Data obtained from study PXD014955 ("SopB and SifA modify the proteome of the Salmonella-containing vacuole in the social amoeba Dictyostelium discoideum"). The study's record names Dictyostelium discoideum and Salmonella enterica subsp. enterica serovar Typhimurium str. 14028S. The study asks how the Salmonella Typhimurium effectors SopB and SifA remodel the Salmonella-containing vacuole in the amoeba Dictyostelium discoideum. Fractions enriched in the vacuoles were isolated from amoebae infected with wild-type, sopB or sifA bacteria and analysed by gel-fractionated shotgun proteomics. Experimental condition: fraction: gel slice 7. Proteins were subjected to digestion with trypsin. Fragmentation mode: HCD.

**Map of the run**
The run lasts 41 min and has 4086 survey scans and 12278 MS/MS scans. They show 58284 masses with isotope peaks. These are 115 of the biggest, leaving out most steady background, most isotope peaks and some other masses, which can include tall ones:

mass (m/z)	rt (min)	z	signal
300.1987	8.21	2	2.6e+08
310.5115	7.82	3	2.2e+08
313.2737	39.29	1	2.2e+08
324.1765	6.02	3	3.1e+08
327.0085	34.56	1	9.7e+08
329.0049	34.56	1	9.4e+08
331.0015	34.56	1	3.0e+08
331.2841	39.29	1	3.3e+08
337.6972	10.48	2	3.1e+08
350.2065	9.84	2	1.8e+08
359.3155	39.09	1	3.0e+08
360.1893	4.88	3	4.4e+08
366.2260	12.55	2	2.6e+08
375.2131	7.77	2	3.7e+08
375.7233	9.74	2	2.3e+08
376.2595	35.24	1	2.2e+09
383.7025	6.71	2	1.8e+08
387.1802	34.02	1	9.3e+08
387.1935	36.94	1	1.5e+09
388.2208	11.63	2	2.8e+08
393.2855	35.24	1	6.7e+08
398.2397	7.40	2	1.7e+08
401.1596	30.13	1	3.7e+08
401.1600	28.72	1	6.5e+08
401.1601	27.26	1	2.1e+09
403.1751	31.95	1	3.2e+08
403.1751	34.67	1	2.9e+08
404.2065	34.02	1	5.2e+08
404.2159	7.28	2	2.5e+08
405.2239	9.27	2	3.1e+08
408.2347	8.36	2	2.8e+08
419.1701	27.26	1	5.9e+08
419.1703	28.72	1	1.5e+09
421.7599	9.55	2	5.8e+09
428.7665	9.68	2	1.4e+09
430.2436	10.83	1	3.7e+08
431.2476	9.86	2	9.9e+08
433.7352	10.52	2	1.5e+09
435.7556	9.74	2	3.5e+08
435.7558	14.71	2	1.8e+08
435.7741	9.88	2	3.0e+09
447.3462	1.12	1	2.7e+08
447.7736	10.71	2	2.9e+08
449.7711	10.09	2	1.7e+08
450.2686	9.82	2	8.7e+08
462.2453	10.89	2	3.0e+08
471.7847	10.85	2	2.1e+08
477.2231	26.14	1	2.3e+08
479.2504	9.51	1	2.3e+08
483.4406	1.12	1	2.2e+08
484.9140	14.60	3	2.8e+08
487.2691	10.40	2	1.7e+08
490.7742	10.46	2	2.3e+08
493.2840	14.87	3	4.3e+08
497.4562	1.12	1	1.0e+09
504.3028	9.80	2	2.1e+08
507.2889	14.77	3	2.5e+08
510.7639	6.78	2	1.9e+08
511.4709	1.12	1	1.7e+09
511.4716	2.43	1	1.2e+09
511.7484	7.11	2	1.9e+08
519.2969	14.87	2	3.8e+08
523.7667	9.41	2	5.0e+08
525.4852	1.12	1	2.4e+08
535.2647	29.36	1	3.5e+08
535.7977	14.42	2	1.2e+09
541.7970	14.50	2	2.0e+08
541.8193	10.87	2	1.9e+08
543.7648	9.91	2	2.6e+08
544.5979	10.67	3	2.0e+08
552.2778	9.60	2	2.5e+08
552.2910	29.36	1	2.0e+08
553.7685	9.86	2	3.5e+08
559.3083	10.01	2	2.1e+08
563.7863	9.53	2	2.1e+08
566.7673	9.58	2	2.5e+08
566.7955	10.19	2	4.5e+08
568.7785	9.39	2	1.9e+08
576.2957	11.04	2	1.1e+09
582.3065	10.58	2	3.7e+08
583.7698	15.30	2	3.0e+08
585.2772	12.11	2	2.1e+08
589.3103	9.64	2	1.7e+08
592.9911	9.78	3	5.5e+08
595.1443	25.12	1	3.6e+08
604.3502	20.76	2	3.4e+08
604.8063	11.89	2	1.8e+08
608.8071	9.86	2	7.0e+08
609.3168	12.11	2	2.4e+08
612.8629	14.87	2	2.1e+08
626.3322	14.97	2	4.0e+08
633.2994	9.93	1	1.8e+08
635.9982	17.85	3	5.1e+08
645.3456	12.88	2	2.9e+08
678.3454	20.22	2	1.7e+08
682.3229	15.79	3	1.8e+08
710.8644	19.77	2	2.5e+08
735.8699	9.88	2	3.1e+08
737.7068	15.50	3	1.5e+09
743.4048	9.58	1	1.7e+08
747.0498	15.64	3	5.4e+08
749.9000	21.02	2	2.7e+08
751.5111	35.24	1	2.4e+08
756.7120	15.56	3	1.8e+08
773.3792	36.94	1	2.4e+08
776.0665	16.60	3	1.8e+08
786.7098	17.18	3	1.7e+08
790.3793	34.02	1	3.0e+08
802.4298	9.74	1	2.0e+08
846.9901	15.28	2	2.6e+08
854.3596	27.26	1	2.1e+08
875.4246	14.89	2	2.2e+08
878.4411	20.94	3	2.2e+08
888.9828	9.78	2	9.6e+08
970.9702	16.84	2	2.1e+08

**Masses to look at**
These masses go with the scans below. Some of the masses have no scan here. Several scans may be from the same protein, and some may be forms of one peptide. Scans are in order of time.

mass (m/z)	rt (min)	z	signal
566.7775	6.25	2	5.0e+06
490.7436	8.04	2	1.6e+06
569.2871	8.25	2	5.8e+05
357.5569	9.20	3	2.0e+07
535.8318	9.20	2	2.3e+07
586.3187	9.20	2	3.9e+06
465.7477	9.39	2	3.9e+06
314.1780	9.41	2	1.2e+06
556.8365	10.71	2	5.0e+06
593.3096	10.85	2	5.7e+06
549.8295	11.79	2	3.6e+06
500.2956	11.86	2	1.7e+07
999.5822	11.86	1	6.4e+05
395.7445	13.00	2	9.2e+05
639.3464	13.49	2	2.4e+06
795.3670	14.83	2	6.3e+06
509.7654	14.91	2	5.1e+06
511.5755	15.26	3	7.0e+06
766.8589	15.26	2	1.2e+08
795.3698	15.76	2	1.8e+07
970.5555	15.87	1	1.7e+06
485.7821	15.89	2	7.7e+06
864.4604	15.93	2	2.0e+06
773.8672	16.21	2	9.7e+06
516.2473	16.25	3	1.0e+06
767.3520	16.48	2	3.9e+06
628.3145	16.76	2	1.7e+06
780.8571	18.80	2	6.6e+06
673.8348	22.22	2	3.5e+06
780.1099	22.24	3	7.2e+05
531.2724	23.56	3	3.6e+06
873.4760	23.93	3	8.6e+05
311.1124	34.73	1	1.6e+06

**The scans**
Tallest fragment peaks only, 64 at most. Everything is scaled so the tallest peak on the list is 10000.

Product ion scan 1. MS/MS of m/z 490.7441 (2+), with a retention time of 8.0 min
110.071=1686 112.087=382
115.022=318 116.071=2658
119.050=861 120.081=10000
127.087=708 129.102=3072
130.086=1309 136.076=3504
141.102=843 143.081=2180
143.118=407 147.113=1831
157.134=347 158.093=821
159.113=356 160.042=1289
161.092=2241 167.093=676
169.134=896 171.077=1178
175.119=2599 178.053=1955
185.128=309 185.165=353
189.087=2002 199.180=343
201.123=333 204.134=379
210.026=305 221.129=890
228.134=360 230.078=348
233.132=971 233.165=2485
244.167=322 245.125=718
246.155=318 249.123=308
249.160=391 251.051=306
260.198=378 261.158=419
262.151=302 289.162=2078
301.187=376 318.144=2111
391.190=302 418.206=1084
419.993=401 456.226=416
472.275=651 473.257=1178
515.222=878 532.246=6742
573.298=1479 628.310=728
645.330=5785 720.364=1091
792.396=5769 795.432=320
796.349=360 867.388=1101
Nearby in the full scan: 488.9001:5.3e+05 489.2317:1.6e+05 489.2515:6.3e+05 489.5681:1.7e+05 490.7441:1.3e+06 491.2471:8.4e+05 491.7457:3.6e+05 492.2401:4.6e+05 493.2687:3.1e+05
Potential peptides:
1) STFLNENR (0.98)
Protein: Uncharacterized protein (DDB_G0277023, Q550U0)
Peak identities:
120.081: imm. F
532.246: y4
645.330: y5
792.396: y6
175.119: y1
233.165: FL-28 internal
161.092: a2
318.144: b3-18
289.162: y2
189.087: b2
171.077: b2-18
418.206: y3
221.129: TF-28 internal
515.222: y4-17
158.093: y1-17
261.158: FL internal
112.087: imm. R-17
228.134: LN internal
249.123: TF internal

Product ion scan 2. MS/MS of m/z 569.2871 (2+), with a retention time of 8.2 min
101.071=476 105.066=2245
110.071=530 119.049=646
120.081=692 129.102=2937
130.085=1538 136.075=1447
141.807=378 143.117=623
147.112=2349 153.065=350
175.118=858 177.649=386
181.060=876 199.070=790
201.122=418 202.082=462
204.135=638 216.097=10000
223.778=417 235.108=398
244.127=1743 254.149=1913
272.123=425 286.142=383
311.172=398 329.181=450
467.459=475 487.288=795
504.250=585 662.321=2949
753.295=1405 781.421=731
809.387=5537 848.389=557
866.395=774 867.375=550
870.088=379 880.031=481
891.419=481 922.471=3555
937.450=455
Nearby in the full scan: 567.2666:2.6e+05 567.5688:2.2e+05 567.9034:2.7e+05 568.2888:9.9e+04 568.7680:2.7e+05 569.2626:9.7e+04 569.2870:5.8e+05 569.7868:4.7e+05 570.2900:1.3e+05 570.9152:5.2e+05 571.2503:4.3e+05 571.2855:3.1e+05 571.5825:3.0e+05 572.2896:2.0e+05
Potential peptides:
1) SQIFSANTNR (0.98)
Protein: Eukaryotic translation initiation factor 3 subunit L (eif3L, Q86LA2)
Peak identities:
216.097: b2
809.387: y7
922.471: y8
662.321: y6
175.118: y1
199.070: b2-17
120.081: imm. F
504.250: y4
101.071: imm. Q
329.181: b3
235.108: FS internal
311.172: b3-18

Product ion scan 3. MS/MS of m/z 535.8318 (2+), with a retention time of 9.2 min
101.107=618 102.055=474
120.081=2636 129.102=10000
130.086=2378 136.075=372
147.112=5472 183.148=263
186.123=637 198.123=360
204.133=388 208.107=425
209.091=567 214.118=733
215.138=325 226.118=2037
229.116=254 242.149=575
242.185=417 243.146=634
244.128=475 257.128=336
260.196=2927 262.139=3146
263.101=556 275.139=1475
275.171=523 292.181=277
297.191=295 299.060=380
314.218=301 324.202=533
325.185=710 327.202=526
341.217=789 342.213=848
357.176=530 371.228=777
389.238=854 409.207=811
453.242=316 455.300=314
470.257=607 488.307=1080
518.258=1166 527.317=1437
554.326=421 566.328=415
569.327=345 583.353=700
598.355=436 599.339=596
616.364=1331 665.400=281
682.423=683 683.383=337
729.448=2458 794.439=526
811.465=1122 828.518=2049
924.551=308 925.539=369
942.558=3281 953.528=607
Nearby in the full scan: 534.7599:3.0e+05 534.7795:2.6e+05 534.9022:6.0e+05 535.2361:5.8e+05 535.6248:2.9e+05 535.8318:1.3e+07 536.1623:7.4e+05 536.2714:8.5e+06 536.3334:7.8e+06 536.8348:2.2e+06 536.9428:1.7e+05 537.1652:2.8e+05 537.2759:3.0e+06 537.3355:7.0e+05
Potential peptides:
1) KNVIQVELK (0.99)
Protein: Uncharacterized protein DDB_G0288133 (DDB_G0288133, Q54JD4)
Peak identities:
129.102: y1-18
147.112: y1
942.558: y8
260.196: y2
729.448: y6
130.086: y1-17
828.518: y7
226.118: b2-17
527.317: precursor-17^2
616.364: y5
811.465: b7
488.307: y4
389.238: y3
342.213: b3
341.217: VIQ internal
371.228: y3-18
214.118: NV internal
325.185: b3-17
583.353: b5
682.423: b6
186.123: NV-28 internal
243.146: b2
101.107: a1
470.257: IQVE internal
599.339: y5-17
242.149: IQ internal
324.202: b3-18
357.176: QVE internal
794.439: b7-17
327.202: NVI internal
102.055: imm. E
598.355: y5-18
242.185: y2-18
566.328: b5-17
925.539: y8-17
455.300: b4
924.551: b8
314.218: a3
665.400: b6-17
292.181: b5^2
229.116: VE internal

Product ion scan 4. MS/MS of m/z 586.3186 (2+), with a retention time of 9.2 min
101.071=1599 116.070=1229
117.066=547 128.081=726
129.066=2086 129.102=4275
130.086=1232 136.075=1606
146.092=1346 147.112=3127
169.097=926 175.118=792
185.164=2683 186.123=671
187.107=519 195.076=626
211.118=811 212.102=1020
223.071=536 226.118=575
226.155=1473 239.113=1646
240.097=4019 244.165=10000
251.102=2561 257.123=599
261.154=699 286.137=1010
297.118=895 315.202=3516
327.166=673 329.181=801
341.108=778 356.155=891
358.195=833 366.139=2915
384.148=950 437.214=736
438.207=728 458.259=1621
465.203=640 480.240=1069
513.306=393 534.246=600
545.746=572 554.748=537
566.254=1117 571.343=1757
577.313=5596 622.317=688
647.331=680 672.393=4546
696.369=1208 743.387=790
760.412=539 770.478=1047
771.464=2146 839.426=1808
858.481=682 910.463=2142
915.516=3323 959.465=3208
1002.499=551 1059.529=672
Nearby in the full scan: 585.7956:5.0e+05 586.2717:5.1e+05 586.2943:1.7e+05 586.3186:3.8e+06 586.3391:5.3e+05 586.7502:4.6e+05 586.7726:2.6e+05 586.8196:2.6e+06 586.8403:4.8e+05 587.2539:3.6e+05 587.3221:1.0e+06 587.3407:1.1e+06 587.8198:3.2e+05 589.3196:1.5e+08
Potential peptides:
1) QQGSVTLE[Methyl]APK (0.90)
Protein: Uncharacterized protein DDB_G0288133 (DDB_G0288133, Q54JD4)
Peak identities:
244.165: y2
577.313: precursor-18^2
672.393: y6
129.102: y1-18
240.097: b2-17
315.202: y3
915.516: y9
147.112: y1
771.464: y7
910.463: b9-18
839.426: b8-18
571.343: y5
239.113: b2-18
458.259: y4
101.071: a1
226.155: y2-18
130.086: y1-17
696.369: b7-18
384.148: b4-17
169.097: AP internal
297.118: b3-17
358.195: TLE[Methyl] internal
858.481: y8
257.123: b2
187.107: SV internal

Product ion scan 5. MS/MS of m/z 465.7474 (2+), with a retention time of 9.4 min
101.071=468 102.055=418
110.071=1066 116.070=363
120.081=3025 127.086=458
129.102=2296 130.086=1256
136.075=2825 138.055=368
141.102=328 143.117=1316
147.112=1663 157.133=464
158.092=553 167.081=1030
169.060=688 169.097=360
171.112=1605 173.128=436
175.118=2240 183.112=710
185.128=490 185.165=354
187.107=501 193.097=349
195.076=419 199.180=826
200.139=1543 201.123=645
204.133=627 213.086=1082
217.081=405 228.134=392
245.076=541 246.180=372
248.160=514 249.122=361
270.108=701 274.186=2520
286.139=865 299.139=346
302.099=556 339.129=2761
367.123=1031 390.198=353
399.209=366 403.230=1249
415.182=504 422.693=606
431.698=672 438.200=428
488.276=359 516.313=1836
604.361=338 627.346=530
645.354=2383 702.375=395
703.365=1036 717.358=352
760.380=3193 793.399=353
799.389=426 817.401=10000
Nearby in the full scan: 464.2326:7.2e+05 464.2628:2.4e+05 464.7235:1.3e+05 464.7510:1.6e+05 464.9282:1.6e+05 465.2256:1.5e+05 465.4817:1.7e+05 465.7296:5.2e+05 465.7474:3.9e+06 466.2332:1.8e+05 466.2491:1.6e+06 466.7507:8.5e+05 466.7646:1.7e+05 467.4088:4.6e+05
Potential peptides:
1) IGDEIEVR (0.99)
Protein: Eukaryotic translation initiation factor 2 subunit 3 (eif2s3, Q54XD8)
Peak identities:
817.401: y7
760.380: y6
274.186: y2
645.354: y5
175.118: y1
516.313: y4
171.112: b2
143.117: a2
403.230: y3
286.139: b3
302.099: GDE internal
158.092: y1-17
245.076: DE internal
627.346: y5-18
415.182: b4
799.389: y7-18
102.055: imm. E
217.081: DE-28 internal

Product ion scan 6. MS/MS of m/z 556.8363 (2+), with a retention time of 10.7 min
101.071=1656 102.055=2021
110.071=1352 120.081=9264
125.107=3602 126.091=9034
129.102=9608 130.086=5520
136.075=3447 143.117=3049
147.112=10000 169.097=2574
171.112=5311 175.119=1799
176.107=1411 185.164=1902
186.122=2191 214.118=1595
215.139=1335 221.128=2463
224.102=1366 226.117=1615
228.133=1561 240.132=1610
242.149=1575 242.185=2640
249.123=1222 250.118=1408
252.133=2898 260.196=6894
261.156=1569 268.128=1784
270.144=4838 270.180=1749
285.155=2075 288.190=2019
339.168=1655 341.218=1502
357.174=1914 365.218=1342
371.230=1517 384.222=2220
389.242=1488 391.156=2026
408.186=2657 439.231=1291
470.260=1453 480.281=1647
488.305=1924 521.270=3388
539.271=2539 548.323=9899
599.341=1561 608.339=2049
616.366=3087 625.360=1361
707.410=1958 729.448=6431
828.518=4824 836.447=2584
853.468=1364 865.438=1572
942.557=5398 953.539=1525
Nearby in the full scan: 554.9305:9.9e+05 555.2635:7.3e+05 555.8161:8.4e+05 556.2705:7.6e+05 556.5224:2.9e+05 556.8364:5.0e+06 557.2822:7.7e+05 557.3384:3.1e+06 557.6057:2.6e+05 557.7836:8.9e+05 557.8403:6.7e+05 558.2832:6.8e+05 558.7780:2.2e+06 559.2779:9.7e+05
Against scan 3, this peptide measures about 42.01 Da heavier. The peaks in common include scan 3's y1, y2, y3, y4, y5, y6, y7 and y8. Moved by the same mass: scan 3's b2 to 285.155, b3 to 384.222, b5 to 625.360, b7 to 853.468.
Potential peptides:
1) [Acetyl]-KNVIQVELK (0.90)
Protein: Uncharacterized protein DDB_G0288133 (DDB_G0288133, Q54JD4)
Peak identities:
147.112: y1
548.323: precursor-17^2
129.102: y1-18
260.196: y2
729.448: y6
130.086: y1-17
942.557: y8
171.112: b1
828.518: y7
616.366: y5
143.117: a1
242.185: y2-18
836.447: b7-17
384.222: b3
186.122: NV-28 internal
285.155: b2
608.339: b5-17
102.055: imm. E
707.410: b6-17
488.305: y4
357.174: QVE internal
268.128: b2-17
101.071: imm. Q
480.281: b4-17
214.118: NV internal
242.149: IQ internal
228.133: QV internal
599.341: y5-17
371.230: y3-18
341.218: VIQ internal
389.242: y3
470.260: IQVE internal
853.468: b7
625.360: b5

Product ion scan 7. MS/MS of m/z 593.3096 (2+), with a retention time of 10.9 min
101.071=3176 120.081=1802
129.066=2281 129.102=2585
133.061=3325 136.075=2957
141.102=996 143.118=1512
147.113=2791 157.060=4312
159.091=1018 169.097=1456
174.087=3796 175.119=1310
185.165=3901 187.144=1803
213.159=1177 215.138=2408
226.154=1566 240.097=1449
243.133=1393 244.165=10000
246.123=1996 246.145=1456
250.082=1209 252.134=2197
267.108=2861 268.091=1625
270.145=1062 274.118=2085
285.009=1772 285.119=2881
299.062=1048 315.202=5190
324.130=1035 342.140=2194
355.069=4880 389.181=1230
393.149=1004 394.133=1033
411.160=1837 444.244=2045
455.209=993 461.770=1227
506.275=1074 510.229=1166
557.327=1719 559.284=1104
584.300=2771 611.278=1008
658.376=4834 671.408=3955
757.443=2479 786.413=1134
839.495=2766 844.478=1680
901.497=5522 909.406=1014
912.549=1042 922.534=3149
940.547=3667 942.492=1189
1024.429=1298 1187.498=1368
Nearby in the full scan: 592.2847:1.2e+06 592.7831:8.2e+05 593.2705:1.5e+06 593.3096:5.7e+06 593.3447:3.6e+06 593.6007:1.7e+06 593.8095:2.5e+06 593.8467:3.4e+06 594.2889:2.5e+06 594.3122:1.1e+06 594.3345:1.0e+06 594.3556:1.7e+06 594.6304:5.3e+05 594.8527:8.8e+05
Compared with scan 4, the neutral mass is about 13.98 Da heavier. The peaks in common include scan 4's y1, y2 and y3.
Potential peptides:
1) [Formyl]-QQGSVTLEAPK (0.90)
Protein: Uncharacterized protein DDB_G0288133 (DDB_G0288133, Q54JD4)
Peak identities:
244.165: y2
901.497: y9
315.202: y3
658.376: y6
157.060: b1
101.071: imm. Q
285.119: b2
267.108: b2-18
147.113: y1
584.300: precursor-18^2
129.102: y1-18
757.443: y7
215.138: TL internal
129.066: a1
342.140: b3
444.244: y4
411.160: b4-18
187.144: TL-28 internal
557.327: y5
844.478: y8
268.091: b2-17
226.154: y2-18
169.097: AP internal
243.133: LE internal
510.229: b5-18
506.275: y10-18^2
324.130: b3-18
611.278: b6-18
141.102: AP-28 internal

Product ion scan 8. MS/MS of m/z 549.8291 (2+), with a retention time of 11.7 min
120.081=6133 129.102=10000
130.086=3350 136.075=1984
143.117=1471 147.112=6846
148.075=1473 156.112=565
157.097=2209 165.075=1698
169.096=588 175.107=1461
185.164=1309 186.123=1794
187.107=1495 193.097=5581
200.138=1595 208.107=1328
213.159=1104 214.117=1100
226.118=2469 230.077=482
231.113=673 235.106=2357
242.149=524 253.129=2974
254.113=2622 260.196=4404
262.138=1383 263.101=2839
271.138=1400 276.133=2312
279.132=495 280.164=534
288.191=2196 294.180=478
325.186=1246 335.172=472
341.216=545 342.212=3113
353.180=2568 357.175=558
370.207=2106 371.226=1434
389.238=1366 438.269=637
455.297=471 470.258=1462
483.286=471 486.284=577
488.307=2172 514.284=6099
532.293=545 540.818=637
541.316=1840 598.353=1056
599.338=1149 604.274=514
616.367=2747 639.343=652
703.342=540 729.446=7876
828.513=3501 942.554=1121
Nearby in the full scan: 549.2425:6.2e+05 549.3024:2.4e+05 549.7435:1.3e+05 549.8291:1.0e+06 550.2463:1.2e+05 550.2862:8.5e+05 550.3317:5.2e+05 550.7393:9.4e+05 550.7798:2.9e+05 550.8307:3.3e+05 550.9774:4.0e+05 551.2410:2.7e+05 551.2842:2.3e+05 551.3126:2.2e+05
Compared with scan 3, the neutral mass is about 27.99 Da heavier. The peaks in common include scan 3's y1, y2, y3, y4, y5, y6, y7 and y8. Shifted by that mass: that scan's b2 to 271.138, b3 to 370.207, b4 to 483.286.
Potential peptides:
1) [Formyl]-KNVIQVELK (0.90)
Protein: Uncharacterized protein DDB_G0288133 (DDB_G0288133, Q54JD4)
Peak identities:
129.102: a1
729.446: y6
147.112: y1
260.196: y2
828.513: y7
130.086: y1-17
342.212: a3
253.129: b2-18
616.367: y5
254.113: b2-17
353.180: b3-17
157.097: b1
488.307: y4
370.207: b3
541.316: precursor-17^2
186.123: NV-28 internal
470.258: IQVE internal
371.226: y3-18
271.138: b2
389.238: y3
185.164: VI-28 internal
599.338: y5-17
942.554: y8
213.159: VI internal
214.117: NV internal
598.353: y5-18
540.818: precursor-18^2
357.175: QVE internal
341.216: VIQ internal
242.149: b4^2
455.297: a4
483.286: b4

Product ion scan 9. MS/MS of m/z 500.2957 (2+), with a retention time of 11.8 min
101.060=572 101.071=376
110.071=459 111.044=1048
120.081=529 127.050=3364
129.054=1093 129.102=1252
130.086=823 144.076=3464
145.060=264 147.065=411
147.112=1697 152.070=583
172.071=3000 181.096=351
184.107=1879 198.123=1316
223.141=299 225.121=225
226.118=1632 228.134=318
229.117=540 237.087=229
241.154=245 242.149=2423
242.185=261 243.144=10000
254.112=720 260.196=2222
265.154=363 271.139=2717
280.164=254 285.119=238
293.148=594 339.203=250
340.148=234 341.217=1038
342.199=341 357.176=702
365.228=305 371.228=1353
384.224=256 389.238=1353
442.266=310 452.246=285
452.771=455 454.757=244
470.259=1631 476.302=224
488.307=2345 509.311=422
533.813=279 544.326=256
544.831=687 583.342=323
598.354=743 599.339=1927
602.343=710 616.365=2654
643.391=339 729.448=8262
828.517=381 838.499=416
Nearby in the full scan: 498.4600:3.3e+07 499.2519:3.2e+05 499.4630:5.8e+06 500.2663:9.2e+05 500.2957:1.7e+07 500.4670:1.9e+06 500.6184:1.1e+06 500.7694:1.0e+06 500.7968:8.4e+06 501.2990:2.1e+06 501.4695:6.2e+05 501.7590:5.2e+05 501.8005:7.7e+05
Compared with scan 3, the neutral mass is about 71.07 Da lighter. The peaks in common include scan 3's y1, y2, y3, y4, y5, y6 and y7. Shifted by that mass: that scan's b2 to 172.071 (b1 here), b3 to 271.139 (b2 here), b4 to 384.224 (b3 here).
Potential peptides:
1) [Carbamidomethyl]-NVIQVELK (0.90)
Protein: Uncharacterized protein DDB_G0288133 (DDB_G0288133, Q54JD4)
Peak identities:
243.144: a2
729.448: y6
144.076: a1
172.071: b1
271.139: b2
616.365: y5
242.149: IQ internal
488.307: y4
260.196: y2
599.339: y5-17
147.112: y1
470.259: IQVE internal
371.228: y3-18
389.238: y3
129.102: y1-18
341.217: VIQ internal
130.086: y1-17
598.354: y5-18
254.112: b2-17
357.176: QVE internal
229.117: VE internal
828.517: y7
101.071: imm. Q
342.199: VEL internal
228.134: QV internal
365.228: y6^2
242.185: y2-18
384.224: b3

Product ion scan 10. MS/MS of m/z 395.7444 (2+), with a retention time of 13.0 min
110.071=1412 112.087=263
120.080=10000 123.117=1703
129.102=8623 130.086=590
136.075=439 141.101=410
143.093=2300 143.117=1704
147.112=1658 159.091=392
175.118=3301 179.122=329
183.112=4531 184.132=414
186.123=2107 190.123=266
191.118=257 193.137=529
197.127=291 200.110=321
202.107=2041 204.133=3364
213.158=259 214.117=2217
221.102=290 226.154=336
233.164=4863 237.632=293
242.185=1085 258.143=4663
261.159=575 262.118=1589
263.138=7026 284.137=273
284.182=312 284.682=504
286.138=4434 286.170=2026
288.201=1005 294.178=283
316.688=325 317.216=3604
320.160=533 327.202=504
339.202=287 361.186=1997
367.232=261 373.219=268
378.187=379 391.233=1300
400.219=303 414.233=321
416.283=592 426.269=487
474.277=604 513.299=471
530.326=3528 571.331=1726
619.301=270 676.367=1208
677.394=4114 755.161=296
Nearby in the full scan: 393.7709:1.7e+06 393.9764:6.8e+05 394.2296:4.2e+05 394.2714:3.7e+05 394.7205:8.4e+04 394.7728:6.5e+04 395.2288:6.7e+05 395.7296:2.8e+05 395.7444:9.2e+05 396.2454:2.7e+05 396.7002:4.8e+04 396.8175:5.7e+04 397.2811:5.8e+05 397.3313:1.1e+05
Potential peptides:
1) LFNVLGK (0.99)
Protein: Eukaryotic translation initiation factor 3 subunit L (eif3L, Q86LA2)
Peak identities:
120.080: imm. F
129.102: y1-18
233.164: a2
677.394: y6
317.216: y3
530.326: y5
204.133: y2
186.123: y2-18
361.186: FNV internal
147.112: y1
416.283: y4
130.086: y1-17
261.159: b2
327.202: NVL internal
513.299: y5-17
339.202: y6^2

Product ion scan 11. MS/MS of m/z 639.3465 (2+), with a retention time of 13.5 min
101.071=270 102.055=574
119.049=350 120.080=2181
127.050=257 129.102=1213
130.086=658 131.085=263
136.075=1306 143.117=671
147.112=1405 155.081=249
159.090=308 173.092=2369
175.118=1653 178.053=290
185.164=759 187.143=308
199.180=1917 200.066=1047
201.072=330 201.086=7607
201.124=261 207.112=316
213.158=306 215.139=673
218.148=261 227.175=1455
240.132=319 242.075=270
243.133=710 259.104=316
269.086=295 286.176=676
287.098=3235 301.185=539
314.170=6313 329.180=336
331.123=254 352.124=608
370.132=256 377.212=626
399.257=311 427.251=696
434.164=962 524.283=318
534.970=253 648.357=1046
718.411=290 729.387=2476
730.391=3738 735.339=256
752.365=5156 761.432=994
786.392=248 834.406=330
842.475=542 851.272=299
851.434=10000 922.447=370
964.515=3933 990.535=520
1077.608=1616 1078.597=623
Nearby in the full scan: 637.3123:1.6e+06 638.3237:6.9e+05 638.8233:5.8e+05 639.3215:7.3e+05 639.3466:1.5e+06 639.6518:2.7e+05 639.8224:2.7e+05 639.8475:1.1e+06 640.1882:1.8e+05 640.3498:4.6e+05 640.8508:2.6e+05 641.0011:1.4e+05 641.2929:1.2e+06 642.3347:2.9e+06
Potential peptides:
1) AELIVNNFTTR (0.98)
Protein: Brix domain-containing protein (bxdc5, Q54MN3)
Peak identities:
851.434: y7
201.086: b2
314.170: b3
752.365: y6
964.515: y8
173.092: a2
120.080: imm. F
199.180: LI-28 internal
175.118: y1
1077.608: y9
227.175: LI internal
185.164: IV-28 internal
243.133: EL internal
427.251: b4
286.176: a3
215.139: EL-28 internal
377.212: y3
102.055: imm. E
834.406: y7-17
524.283: y4
399.257: a4
213.158: IV internal
735.339: y6-17

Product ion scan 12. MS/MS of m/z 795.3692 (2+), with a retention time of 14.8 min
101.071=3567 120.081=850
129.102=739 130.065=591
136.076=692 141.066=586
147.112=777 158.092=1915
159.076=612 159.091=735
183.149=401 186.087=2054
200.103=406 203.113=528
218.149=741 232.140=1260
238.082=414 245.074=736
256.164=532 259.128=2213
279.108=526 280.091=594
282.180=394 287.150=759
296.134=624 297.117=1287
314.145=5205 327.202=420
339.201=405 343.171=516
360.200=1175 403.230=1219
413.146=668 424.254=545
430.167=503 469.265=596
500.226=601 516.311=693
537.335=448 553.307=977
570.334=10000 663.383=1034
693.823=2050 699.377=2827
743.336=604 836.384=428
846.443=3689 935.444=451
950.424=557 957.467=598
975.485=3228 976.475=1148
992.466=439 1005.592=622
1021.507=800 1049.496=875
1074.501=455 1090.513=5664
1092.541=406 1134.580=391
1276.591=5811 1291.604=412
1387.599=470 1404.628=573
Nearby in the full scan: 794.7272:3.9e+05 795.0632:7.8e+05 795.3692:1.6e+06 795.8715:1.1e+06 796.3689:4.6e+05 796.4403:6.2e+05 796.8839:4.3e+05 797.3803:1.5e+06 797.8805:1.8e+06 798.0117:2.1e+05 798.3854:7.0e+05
Potential peptides: no peptide assigned

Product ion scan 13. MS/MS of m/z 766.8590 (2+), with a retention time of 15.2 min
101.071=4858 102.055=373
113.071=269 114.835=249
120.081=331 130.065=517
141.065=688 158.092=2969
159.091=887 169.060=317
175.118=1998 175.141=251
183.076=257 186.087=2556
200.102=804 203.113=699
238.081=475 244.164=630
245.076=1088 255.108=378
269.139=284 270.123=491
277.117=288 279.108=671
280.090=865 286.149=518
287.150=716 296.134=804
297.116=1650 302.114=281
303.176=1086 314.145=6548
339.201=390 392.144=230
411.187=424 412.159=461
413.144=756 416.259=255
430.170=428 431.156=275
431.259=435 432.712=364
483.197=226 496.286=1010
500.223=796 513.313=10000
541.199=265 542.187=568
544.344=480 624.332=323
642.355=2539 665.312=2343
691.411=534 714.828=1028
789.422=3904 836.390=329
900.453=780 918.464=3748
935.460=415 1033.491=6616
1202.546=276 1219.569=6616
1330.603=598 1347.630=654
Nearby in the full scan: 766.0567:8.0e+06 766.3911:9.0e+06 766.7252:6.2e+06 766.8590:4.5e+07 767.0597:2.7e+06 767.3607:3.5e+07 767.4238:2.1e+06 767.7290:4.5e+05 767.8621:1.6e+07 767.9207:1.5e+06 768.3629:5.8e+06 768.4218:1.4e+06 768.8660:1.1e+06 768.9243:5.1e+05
Potential peptides:
1) NAQWDEFEPIQR (0.99)
Protein: Uncharacterized protein DDB_G0288133 (DDB_G0288133, Q54JD4)
Peak identities:
513.313: y4
1033.491: y8
1219.569: y9
314.145: b3
101.071: imm. Q
789.422: y6
918.464: y7
158.092: a2
186.087: b2
642.355: y5
665.312: y10-18^2
175.118: y1
297.116: b3-17
245.076: DE internal
303.176: y2
496.286: y4-17
159.091: imm. W
200.102: AQ internal
296.134: b3-18
500.223: b4
900.453: y7-18
413.144: WDE-18 internal
1347.630: y10
1330.603: y10-17
286.149: a3
430.170: QWD internal
339.201: PIQ internal
102.055: imm. E
120.081: imm. F
169.060: b2-17
277.117: EF internal
302.114: WD internal
1202.546: y9-17
431.156: WDE internal
416.259: y3
392.144: DEF internal
483.197: b4-17

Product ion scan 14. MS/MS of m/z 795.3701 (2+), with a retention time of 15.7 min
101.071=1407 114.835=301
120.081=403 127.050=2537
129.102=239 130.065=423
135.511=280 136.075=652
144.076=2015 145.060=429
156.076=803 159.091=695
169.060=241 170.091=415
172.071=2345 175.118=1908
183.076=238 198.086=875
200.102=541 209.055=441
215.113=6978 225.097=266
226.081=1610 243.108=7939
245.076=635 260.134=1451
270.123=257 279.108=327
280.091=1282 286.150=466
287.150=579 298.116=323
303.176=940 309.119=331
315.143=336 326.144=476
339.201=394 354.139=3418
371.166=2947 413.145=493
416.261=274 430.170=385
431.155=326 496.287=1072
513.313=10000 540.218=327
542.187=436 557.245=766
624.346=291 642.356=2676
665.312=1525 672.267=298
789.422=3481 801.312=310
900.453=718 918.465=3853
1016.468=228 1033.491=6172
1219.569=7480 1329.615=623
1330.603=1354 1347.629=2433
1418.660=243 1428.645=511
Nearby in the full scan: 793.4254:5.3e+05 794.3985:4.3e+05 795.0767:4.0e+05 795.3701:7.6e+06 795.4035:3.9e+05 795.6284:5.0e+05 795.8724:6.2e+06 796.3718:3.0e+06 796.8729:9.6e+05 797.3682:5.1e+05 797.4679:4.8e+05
Compared with scan 13, this peptide measures about 57.02 Da heavier. Recurring here: scan 13's y3, y4, y5, y6, y7, y8, y9 and y10. Shifted by that mass: scan 13's b2 to 243.108, b3 to 371.166, b4 to 557.245.
Potential peptides:
1) [Carbamidomethyl]-NAQWDEFEPIQR (0.80)
Protein: Uncharacterized protein DDB_G0288133 (DDB_G0288133, Q54JD4), if the peptide is right
Peak identities:
513.313: y4
243.108: b2
1219.569: y9
215.113: a2
1033.491: y8
918.465: y7
789.422: y6
354.139: b3-17
371.166: b3
642.356: y5
1347.629: y10
172.071: b1
144.076: a1
175.118: y1
226.081: b2-17
665.312: y10-18^2
101.071: imm. Q
1330.603: y10-17
496.287: y4-17
303.176: y2
557.245: b4
900.453: y7-18
159.091: imm. W
245.076: DE internal
1329.615: y10-18
287.150: QW-28 internal
200.102: AQ internal
413.145: WDE-18 internal
286.150: y2-17
120.081: imm. F
339.201: PIQ internal
430.170: QWD internal
315.143: QW internal
540.218: b4-17
431.155: WDE internal
801.312: b6
672.267: b5
624.346: y5-18
416.261: y3
225.097: b2-18
1418.660: y11
1016.468: y8-17

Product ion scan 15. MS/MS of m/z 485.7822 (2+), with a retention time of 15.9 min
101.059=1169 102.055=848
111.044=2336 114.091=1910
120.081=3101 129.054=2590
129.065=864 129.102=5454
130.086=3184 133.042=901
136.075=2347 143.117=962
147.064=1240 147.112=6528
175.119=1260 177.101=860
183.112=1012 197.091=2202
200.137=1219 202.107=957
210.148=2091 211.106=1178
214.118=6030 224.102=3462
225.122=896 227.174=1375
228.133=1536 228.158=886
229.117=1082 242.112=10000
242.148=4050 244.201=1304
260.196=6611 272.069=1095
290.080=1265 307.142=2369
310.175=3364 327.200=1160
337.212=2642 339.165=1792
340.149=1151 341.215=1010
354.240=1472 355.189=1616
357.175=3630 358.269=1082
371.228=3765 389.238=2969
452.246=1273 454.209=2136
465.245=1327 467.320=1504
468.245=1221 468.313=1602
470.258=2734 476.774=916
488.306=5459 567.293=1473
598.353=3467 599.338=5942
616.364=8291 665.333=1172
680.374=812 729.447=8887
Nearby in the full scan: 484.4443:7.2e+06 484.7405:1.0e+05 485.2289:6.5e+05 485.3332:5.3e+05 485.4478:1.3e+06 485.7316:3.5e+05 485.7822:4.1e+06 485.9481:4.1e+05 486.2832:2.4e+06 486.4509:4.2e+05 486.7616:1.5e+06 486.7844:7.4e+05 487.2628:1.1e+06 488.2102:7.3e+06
Compared with scan 9, this peptide measures about 29.03 Da lighter. Shared peaks include scan 9's y1, y2, y3, y4, y5 and y6. Shifted by that mass: scan 9's b2 to 242.112.
Potential peptides:
1) [Formyl]-NVIQVELK (0.85)
Protein: Uncharacterized protein DDB_G0288133 (DDB_G0288133, Q54JD4)
Peak identities:
242.112: b2
729.447: y6
616.364: y5
260.196: y2
147.112: y1
214.118: a2
599.338: y5-17
488.306: y4
129.102: y1-18
242.148: IQ internal
371.228: y3-18
357.175: QVE internal
598.353: y5-18
224.102: b2-18
130.086: y1-17
389.238: y3
470.258: IQVE internal
339.165: QVE-18 internal
228.133: QV internal
465.245: b4-18
200.137: QV-28 internal
211.106: VE-18 internal
327.200: a3
229.117: VE internal
341.215: VIQ internal
476.774: precursor-18^2
102.055: imm. E

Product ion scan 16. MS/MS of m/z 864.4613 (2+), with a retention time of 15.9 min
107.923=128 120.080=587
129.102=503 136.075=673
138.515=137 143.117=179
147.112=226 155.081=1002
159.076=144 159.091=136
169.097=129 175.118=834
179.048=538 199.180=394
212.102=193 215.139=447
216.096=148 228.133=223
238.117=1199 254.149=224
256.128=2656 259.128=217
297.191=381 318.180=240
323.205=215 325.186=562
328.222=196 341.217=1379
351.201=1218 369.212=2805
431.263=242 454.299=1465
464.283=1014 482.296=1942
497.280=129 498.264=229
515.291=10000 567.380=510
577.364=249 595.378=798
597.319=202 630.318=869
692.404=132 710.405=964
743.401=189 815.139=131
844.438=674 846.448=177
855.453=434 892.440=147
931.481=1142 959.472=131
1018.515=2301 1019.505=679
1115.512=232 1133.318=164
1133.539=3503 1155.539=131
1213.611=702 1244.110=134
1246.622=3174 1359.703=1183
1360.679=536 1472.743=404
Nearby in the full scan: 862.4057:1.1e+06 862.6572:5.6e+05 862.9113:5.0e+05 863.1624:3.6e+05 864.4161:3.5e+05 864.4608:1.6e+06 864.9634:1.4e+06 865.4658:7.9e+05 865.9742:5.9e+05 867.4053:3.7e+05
Potential peptides:
1) PGTLLLDSSTIDPATAR (0.99)
Protein: Probable 3-hydroxyisobutyrate dehydrogenase, mitochondrial (hibA, Q54CX6)
Peak identities:
515.291: y5
1133.539: y11
1246.622: y12
369.212: b4
256.128: b3
1018.515: y10
482.296: b5
454.299: a5
341.217: a4
351.201: b4-18
238.117: b3-18
1359.703: y13
931.481: y9
464.283: b5-18
155.081: b2
710.405: b7
630.318: y6
175.118: y1
595.378: b6
567.380: a6
215.139: TL internal
855.453: precursor-18^2
577.364: b6-18
498.264: y5-17
228.133: a3
328.222: TLL internal
743.401: y7
159.076: GT internal
497.280: y5-18
169.097: PA internal

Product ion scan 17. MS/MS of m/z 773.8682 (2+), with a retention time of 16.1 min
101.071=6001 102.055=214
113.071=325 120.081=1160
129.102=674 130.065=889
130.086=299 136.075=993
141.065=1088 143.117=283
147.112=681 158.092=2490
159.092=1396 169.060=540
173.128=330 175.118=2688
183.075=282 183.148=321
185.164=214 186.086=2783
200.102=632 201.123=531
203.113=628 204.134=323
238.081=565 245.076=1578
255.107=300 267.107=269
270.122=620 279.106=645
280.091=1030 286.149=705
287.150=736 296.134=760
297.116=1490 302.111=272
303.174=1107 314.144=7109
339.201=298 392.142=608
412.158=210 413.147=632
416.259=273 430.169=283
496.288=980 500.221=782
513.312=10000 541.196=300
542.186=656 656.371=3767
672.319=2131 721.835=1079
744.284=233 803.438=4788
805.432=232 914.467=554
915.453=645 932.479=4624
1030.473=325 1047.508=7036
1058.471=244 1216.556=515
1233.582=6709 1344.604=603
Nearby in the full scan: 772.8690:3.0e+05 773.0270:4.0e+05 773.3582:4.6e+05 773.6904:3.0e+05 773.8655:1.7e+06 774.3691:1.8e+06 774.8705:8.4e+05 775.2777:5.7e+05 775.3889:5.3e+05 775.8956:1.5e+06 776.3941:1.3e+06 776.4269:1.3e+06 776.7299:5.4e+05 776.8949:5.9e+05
Against scan 13, this peptide measures about 14.02 Da heavier. Recurring here: that scan's b2, b3, b4, y1, y2, y3 and y4. Shifted by that mass: scan 13's y5 to 656.371, y6 to 803.438, y7 to 932.479, y8 to 1047.508, y9 to 1233.582.
Potential peptides:
1) NAQWDEFE[Methyl]PIQR (0.90)
Protein: Uncharacterized protein DDB_G0288133 (DDB_G0288133, Q54JD4)
Peak identities:
513.312: y4
314.144: b3
1047.508: y8
1233.582: y9
101.071: imm. Q
803.438: y6
932.479: y7
656.371: y5
186.086: b2
175.118: y1
158.092: a2
672.319: y10-18^2
245.076: DE internal
297.116: b3-17
159.092: imm. W
120.081: imm. F
303.174: y2
496.288: y4-17
500.221: b4
296.134: b3-18
286.149: a3
915.453: y7-17
200.102: AQ internal
392.142: DEF internal
1344.604: y10-17
914.467: y7-18
169.060: b2-17
1216.556: y9-17
1030.473: y8-17
339.201: PIQ internal
430.169: QWD internal
416.259: y3
302.111: WD internal
744.284: b6
102.055: imm. E

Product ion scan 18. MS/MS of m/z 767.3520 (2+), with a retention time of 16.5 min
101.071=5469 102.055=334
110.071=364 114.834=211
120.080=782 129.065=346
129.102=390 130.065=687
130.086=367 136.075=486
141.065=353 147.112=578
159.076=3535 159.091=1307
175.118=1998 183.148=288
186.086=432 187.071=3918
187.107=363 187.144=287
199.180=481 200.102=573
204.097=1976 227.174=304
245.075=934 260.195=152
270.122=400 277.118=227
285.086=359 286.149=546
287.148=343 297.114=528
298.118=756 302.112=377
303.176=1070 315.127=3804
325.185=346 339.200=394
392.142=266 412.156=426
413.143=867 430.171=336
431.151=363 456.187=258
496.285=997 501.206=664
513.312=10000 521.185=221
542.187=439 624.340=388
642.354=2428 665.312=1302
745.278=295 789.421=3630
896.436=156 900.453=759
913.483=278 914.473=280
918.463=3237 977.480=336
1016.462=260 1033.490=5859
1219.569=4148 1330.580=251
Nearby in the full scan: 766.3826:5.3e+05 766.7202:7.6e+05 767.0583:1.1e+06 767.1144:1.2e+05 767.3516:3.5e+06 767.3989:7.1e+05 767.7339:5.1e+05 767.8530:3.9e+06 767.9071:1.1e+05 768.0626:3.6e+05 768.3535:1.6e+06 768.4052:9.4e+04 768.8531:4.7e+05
Compared with scan 13, this peptide measures about 0.99 Da heavier. Recurring here: scan 13's y1, y2, y4, y5, y6, y7, y8 and y9. Shifted by that mass: that scan's b2 to 187.071, b3 to 315.127, b4 to 501.206.
Potential peptides:
1) N[Deamidated]AQWDEFEPIQR (0.95)
Protein: Uncharacterized protein DDB_G0288133 (DDB_G0288133, Q54JD4)
Peak identities:
513.312: y4
1033.490: y8
101.071: imm. Q
1219.569: y9
187.071: b2
315.127: b3
789.421: y6
159.076: a2
918.463: y7
642.354: y5
175.118: y1
159.091: imm. W
665.312: y10-18^2
303.176: y2
496.285: y4-17
245.075: DE internal
413.143: WDE-18 internal
120.080: imm. F
900.453: y7-18
501.206: b4
200.102: AQ internal
286.149: y2-17
339.200: PIQ internal
624.340: y5-18
302.112: WD internal
431.151: WDE internal
430.171: QWD internal
102.055: imm. E
745.278: b6
392.142: DEF internal
1016.462: y8-17
277.118: EF internal
521.185: DEFE internal

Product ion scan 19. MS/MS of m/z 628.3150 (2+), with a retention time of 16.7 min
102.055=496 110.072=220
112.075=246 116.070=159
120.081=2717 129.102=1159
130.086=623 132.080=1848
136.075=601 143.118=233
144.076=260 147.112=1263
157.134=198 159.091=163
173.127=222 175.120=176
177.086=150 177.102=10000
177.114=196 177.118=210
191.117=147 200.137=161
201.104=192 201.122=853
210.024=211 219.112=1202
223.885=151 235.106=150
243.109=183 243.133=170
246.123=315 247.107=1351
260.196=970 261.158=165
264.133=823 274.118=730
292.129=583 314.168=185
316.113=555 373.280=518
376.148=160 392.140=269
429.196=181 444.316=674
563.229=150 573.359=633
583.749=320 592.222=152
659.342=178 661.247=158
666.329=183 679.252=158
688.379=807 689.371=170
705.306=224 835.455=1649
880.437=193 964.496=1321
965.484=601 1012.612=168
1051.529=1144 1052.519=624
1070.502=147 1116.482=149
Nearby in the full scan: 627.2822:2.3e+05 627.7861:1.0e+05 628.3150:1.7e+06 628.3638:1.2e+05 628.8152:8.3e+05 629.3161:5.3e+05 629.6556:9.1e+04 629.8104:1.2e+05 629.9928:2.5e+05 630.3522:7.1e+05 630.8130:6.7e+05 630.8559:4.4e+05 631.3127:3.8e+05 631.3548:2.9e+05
Potential peptides: unknown

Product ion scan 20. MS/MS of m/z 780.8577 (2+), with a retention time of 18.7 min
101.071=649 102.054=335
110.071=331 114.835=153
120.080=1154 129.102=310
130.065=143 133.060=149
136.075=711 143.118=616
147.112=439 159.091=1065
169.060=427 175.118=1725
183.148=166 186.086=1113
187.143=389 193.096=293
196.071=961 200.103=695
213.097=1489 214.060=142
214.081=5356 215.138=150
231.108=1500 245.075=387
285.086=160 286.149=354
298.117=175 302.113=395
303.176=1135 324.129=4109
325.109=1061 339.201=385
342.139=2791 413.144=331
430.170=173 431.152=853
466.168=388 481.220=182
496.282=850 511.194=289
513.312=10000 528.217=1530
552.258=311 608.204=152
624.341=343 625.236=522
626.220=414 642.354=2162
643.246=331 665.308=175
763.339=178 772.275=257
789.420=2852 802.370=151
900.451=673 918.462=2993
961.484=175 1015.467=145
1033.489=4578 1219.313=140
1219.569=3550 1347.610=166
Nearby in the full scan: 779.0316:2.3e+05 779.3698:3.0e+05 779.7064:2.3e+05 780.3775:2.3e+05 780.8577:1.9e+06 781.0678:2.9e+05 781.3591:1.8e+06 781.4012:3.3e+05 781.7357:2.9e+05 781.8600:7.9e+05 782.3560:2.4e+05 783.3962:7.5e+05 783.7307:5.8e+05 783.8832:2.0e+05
Compared with scan 13, this peptide measures about 28.00 Da heavier. Recurring here: that scan's y1, y2, y4, y5, y6, y7, y8 and y9. Moved by the same mass: scan 13's b2 to 214.081, b3 to 342.139, b4 to 528.217.
Potential peptides:
1) [Formyl]-NAQWDEFEPIQR (0.70)
Protein: Uncharacterized protein DDB_G0288133 (DDB_G0288133, Q54JD4), if the peptide is right
Peak identities:
513.312: y4
214.081: b2
1033.489: y8
324.129: b3-18
1219.569: y9
918.462: y7
789.420: y6
342.139: b3
642.354: y5
175.118: y1
528.217: b4
120.080: imm. F
303.176: y2
186.086: a2
159.091: imm. W
325.109: b3-17
196.071: b2-18
431.152: WDE internal
496.282: y4-17
200.103: AQ internal
900.451: y7-18
101.071: imm. Q
625.236: b5-18
626.220: b5-17
302.113: WD internal
245.075: DE internal
339.201: PIQ internal
286.149: y2-17
624.341: y5-18
102.054: imm. E
413.144: WDE-18 internal
643.246: b5
511.194: b4-17
665.308: y10-18^2
430.170: QWD internal

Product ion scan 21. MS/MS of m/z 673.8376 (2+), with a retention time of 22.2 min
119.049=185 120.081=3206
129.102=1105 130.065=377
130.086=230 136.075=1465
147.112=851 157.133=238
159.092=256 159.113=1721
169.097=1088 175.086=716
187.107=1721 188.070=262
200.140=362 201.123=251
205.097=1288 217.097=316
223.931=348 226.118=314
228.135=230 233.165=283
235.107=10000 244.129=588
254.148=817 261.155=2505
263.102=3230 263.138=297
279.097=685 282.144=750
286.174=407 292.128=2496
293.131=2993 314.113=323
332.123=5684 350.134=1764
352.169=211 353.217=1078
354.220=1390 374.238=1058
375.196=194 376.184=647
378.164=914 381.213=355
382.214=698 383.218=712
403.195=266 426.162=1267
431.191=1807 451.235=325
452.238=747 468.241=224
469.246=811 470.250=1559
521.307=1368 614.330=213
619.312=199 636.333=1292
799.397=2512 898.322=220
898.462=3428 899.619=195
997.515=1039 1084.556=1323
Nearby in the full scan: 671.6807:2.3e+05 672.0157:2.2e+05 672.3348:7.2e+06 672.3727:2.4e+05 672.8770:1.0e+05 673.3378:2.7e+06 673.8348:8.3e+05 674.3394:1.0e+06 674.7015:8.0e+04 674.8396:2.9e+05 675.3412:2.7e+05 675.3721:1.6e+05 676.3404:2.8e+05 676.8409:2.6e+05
Potential peptides:
1) DFSVVYDFLNK (0.99)
Protein: Probable 3-hydroxyisobutyrate dehydrogenase, mitochondrial (hibA, Q54CX6)
Peak identities:
235.107: a2
332.123: b3-18
898.462: y7
263.102: b2
120.081: imm. F
799.397: y6
261.155: y2
431.191: b4-18
350.134: b3
159.113: SV-28 internal
187.107: SV internal
136.075: imm. Y
521.307: y4
1084.556: y9
636.333: y5
426.162: YDF internal
129.102: y1-18
169.097: SV-18 internal
374.238: y3
378.164: VYD internal
147.112: y1
279.097: YD internal
376.184: DFL internal
244.129: y2-17
286.174: SVV internal
200.140: LN-28 internal
263.138: VY internal
130.086: y1-17
228.135: LN internal
619.312: y5-17

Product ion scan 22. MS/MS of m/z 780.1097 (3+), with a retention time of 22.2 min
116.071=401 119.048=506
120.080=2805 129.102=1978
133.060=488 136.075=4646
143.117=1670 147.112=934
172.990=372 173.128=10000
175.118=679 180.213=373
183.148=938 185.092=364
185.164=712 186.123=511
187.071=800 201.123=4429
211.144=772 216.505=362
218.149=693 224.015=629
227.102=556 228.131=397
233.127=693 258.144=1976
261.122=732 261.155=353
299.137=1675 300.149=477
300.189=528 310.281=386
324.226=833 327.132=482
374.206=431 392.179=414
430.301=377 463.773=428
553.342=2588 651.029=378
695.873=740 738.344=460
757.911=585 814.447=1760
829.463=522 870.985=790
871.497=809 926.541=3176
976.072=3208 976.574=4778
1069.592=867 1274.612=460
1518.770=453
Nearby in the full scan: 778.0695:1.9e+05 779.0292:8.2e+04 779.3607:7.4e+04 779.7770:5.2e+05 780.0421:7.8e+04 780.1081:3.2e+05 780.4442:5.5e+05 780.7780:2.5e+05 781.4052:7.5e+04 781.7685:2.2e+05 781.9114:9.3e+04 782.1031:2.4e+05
Potential peptides:
1) SIGEPLLLGNSAHQLYTLLVAK via the M+1 peak (0.90)
Protein: Probable 3-hydroxyisobutyrate dehydrogenase, mitochondrial (hibA, Q54CX6)
Peak identities:
173.128: a2
976.574: y18^2 M+1
136.075: imm. Y
201.123: b2
976.072: y18^2
129.102: y1-18
258.144: b3
814.447: y15^2
183.148: PL-28 internal
147.112: y1
324.226: PLL internal
187.071: GE internal
211.144: PL internal
218.149: y2
757.911: y14^2
227.102: EP internal
300.189: y3-17
430.301: y4

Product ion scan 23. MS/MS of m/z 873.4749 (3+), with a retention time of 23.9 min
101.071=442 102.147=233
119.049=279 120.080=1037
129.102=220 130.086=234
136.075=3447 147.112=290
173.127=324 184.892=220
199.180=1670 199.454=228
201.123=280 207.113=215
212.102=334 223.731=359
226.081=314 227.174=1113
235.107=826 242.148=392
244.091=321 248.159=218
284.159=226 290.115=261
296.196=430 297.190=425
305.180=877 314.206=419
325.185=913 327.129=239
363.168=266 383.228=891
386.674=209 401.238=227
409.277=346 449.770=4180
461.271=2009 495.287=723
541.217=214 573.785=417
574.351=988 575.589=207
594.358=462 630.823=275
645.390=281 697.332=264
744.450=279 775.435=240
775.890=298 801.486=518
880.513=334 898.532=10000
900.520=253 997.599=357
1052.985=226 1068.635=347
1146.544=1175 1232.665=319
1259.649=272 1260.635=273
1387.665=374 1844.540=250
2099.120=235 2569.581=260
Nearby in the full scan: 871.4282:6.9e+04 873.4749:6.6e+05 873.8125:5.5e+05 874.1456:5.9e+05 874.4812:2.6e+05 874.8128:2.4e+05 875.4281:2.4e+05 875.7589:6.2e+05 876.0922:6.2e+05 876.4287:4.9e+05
Potential peptides:
1) IISLFAEENELQYAVPGGLIGVGTK (0.99)
Protein: Eukaryotic translation initiation factor 2 subunit 3 (eif2s3, Q54XD8)
Peak identities:
898.532: y10
449.770: y10^2
136.075: imm. Y
461.271: y5
199.180: a2
227.174: b2
120.080: imm. F
574.351: b5
325.185: AVPG internal
305.180: y3
235.107: YA internal
495.287: PGGLIG internal
801.486: y9
101.071: imm. Q
296.196: b3-18
314.206: b3
242.148: LQ internal
997.599: y11
1068.635: y12
409.277: b4-18
880.513: y10-18
212.102: PGG internal
173.127: IS-28 internal
244.091: EN internal
226.081: EN-18 internal
147.112: y1
645.390: b6
201.123: IS internal
744.450: y8
1259.649: b11
130.086: y1-17
401.238: y9^2
129.102: y1-18
248.159: y2
207.113: YA-28 internal

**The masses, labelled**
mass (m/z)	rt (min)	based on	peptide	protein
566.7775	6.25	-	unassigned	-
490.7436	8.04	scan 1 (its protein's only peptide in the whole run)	STFLNENR	Uncharacterized protein (Q550U0) (rests on one peptide)
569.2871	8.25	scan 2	SQIFSANTNR	eif3L
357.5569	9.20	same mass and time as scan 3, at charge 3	KNVIQVELK	DDB_G0288133
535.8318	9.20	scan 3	KNVIQVELK	DDB_G0288133
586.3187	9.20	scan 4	QQGSVTLE[Methyl]APK	DDB_G0288133
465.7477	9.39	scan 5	IGDEIEVR	eif2s3
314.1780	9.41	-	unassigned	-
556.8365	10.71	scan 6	[Acetyl]-KNVIQVELK	DDB_G0288133
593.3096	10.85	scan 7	[Formyl]-QQGSVTLEAPK	DDB_G0288133
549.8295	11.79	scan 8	[Formyl]-KNVIQVELK	DDB_G0288133
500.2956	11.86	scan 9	[Carbamidomethyl]-NVIQVELK	DDB_G0288133
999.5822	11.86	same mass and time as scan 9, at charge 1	[Carbamidomethyl]-NVIQVELK	DDB_G0288133
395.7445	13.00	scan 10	LFNVLGK	eif3L
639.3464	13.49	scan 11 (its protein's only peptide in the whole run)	AELIVNNFTTR	bxdc5 (rests on one peptide)
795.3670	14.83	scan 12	unassigned	-
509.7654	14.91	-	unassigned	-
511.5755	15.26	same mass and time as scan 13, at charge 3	NAQWDEFEPIQR	DDB_G0288133
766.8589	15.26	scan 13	NAQWDEFEPIQR	DDB_G0288133
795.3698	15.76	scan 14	[Carbamidomethyl]-NAQWDEFEPIQR (uncertain)	DDB_G0288133, if the peptide is right
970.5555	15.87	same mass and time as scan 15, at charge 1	[Formyl]-NVIQVELK	DDB_G0288133
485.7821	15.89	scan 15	[Formyl]-NVIQVELK	DDB_G0288133
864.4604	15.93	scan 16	PGTLLLDSSTIDPATAR	hibA
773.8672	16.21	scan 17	NAQWDEFE[Methyl]PIQR	DDB_G0288133
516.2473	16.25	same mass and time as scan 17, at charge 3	NAQWDEFE[Methyl]PIQR	DDB_G0288133
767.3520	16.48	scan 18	N[Deamidated]AQWDEFEPIQR	DDB_G0288133
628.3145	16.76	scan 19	unassigned	-
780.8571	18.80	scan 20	[Formyl]-NAQWDEFEPIQR (uncertain)	DDB_G0288133, if the peptide is right
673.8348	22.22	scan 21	DFSVVYDFLNK	hibA
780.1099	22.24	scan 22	SIGEPLLLGNSAHQLYTLLVAK via the M+1 peak	hibA
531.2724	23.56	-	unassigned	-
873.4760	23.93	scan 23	IISLFAEENELQYAVPGGLIGVGTK	eif2s3
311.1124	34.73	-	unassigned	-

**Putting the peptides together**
- Scans 2 and 10: 2 peptides of Eukaryotic translation initiation factor 3 subunit L (eif3L, Q86LA2). These scans cover residues 303-312 and 553-559 of its 611 residues.
- Scans 3, 4, 6, 7, 8, 9, 13, 15, 17 and 18: 4 peptides of Uncharacterized protein DDB_G0288133 (DDB_G0288133, Q54JD4). These scans cover residues 173-183, 194-205 and 224-232 of its 265 residues. Scans 14 and 20 may belong here too.
- Scans 5 and 23: 2 peptides of Eukaryotic translation initiation factor 2 subunit 3 (eif2s3, Q54XD8). These scans cover residues 284-291 and 312-336 of its 460 residues.
- Scans 16, 21 and 22: 3 peptides of Probable 3-hydroxyisobutyrate dehydrogenase, mitochondrial (hibA, Q54CX6). These scans cover residues 108-124, 278-299 and 305-315 of its 321 residues.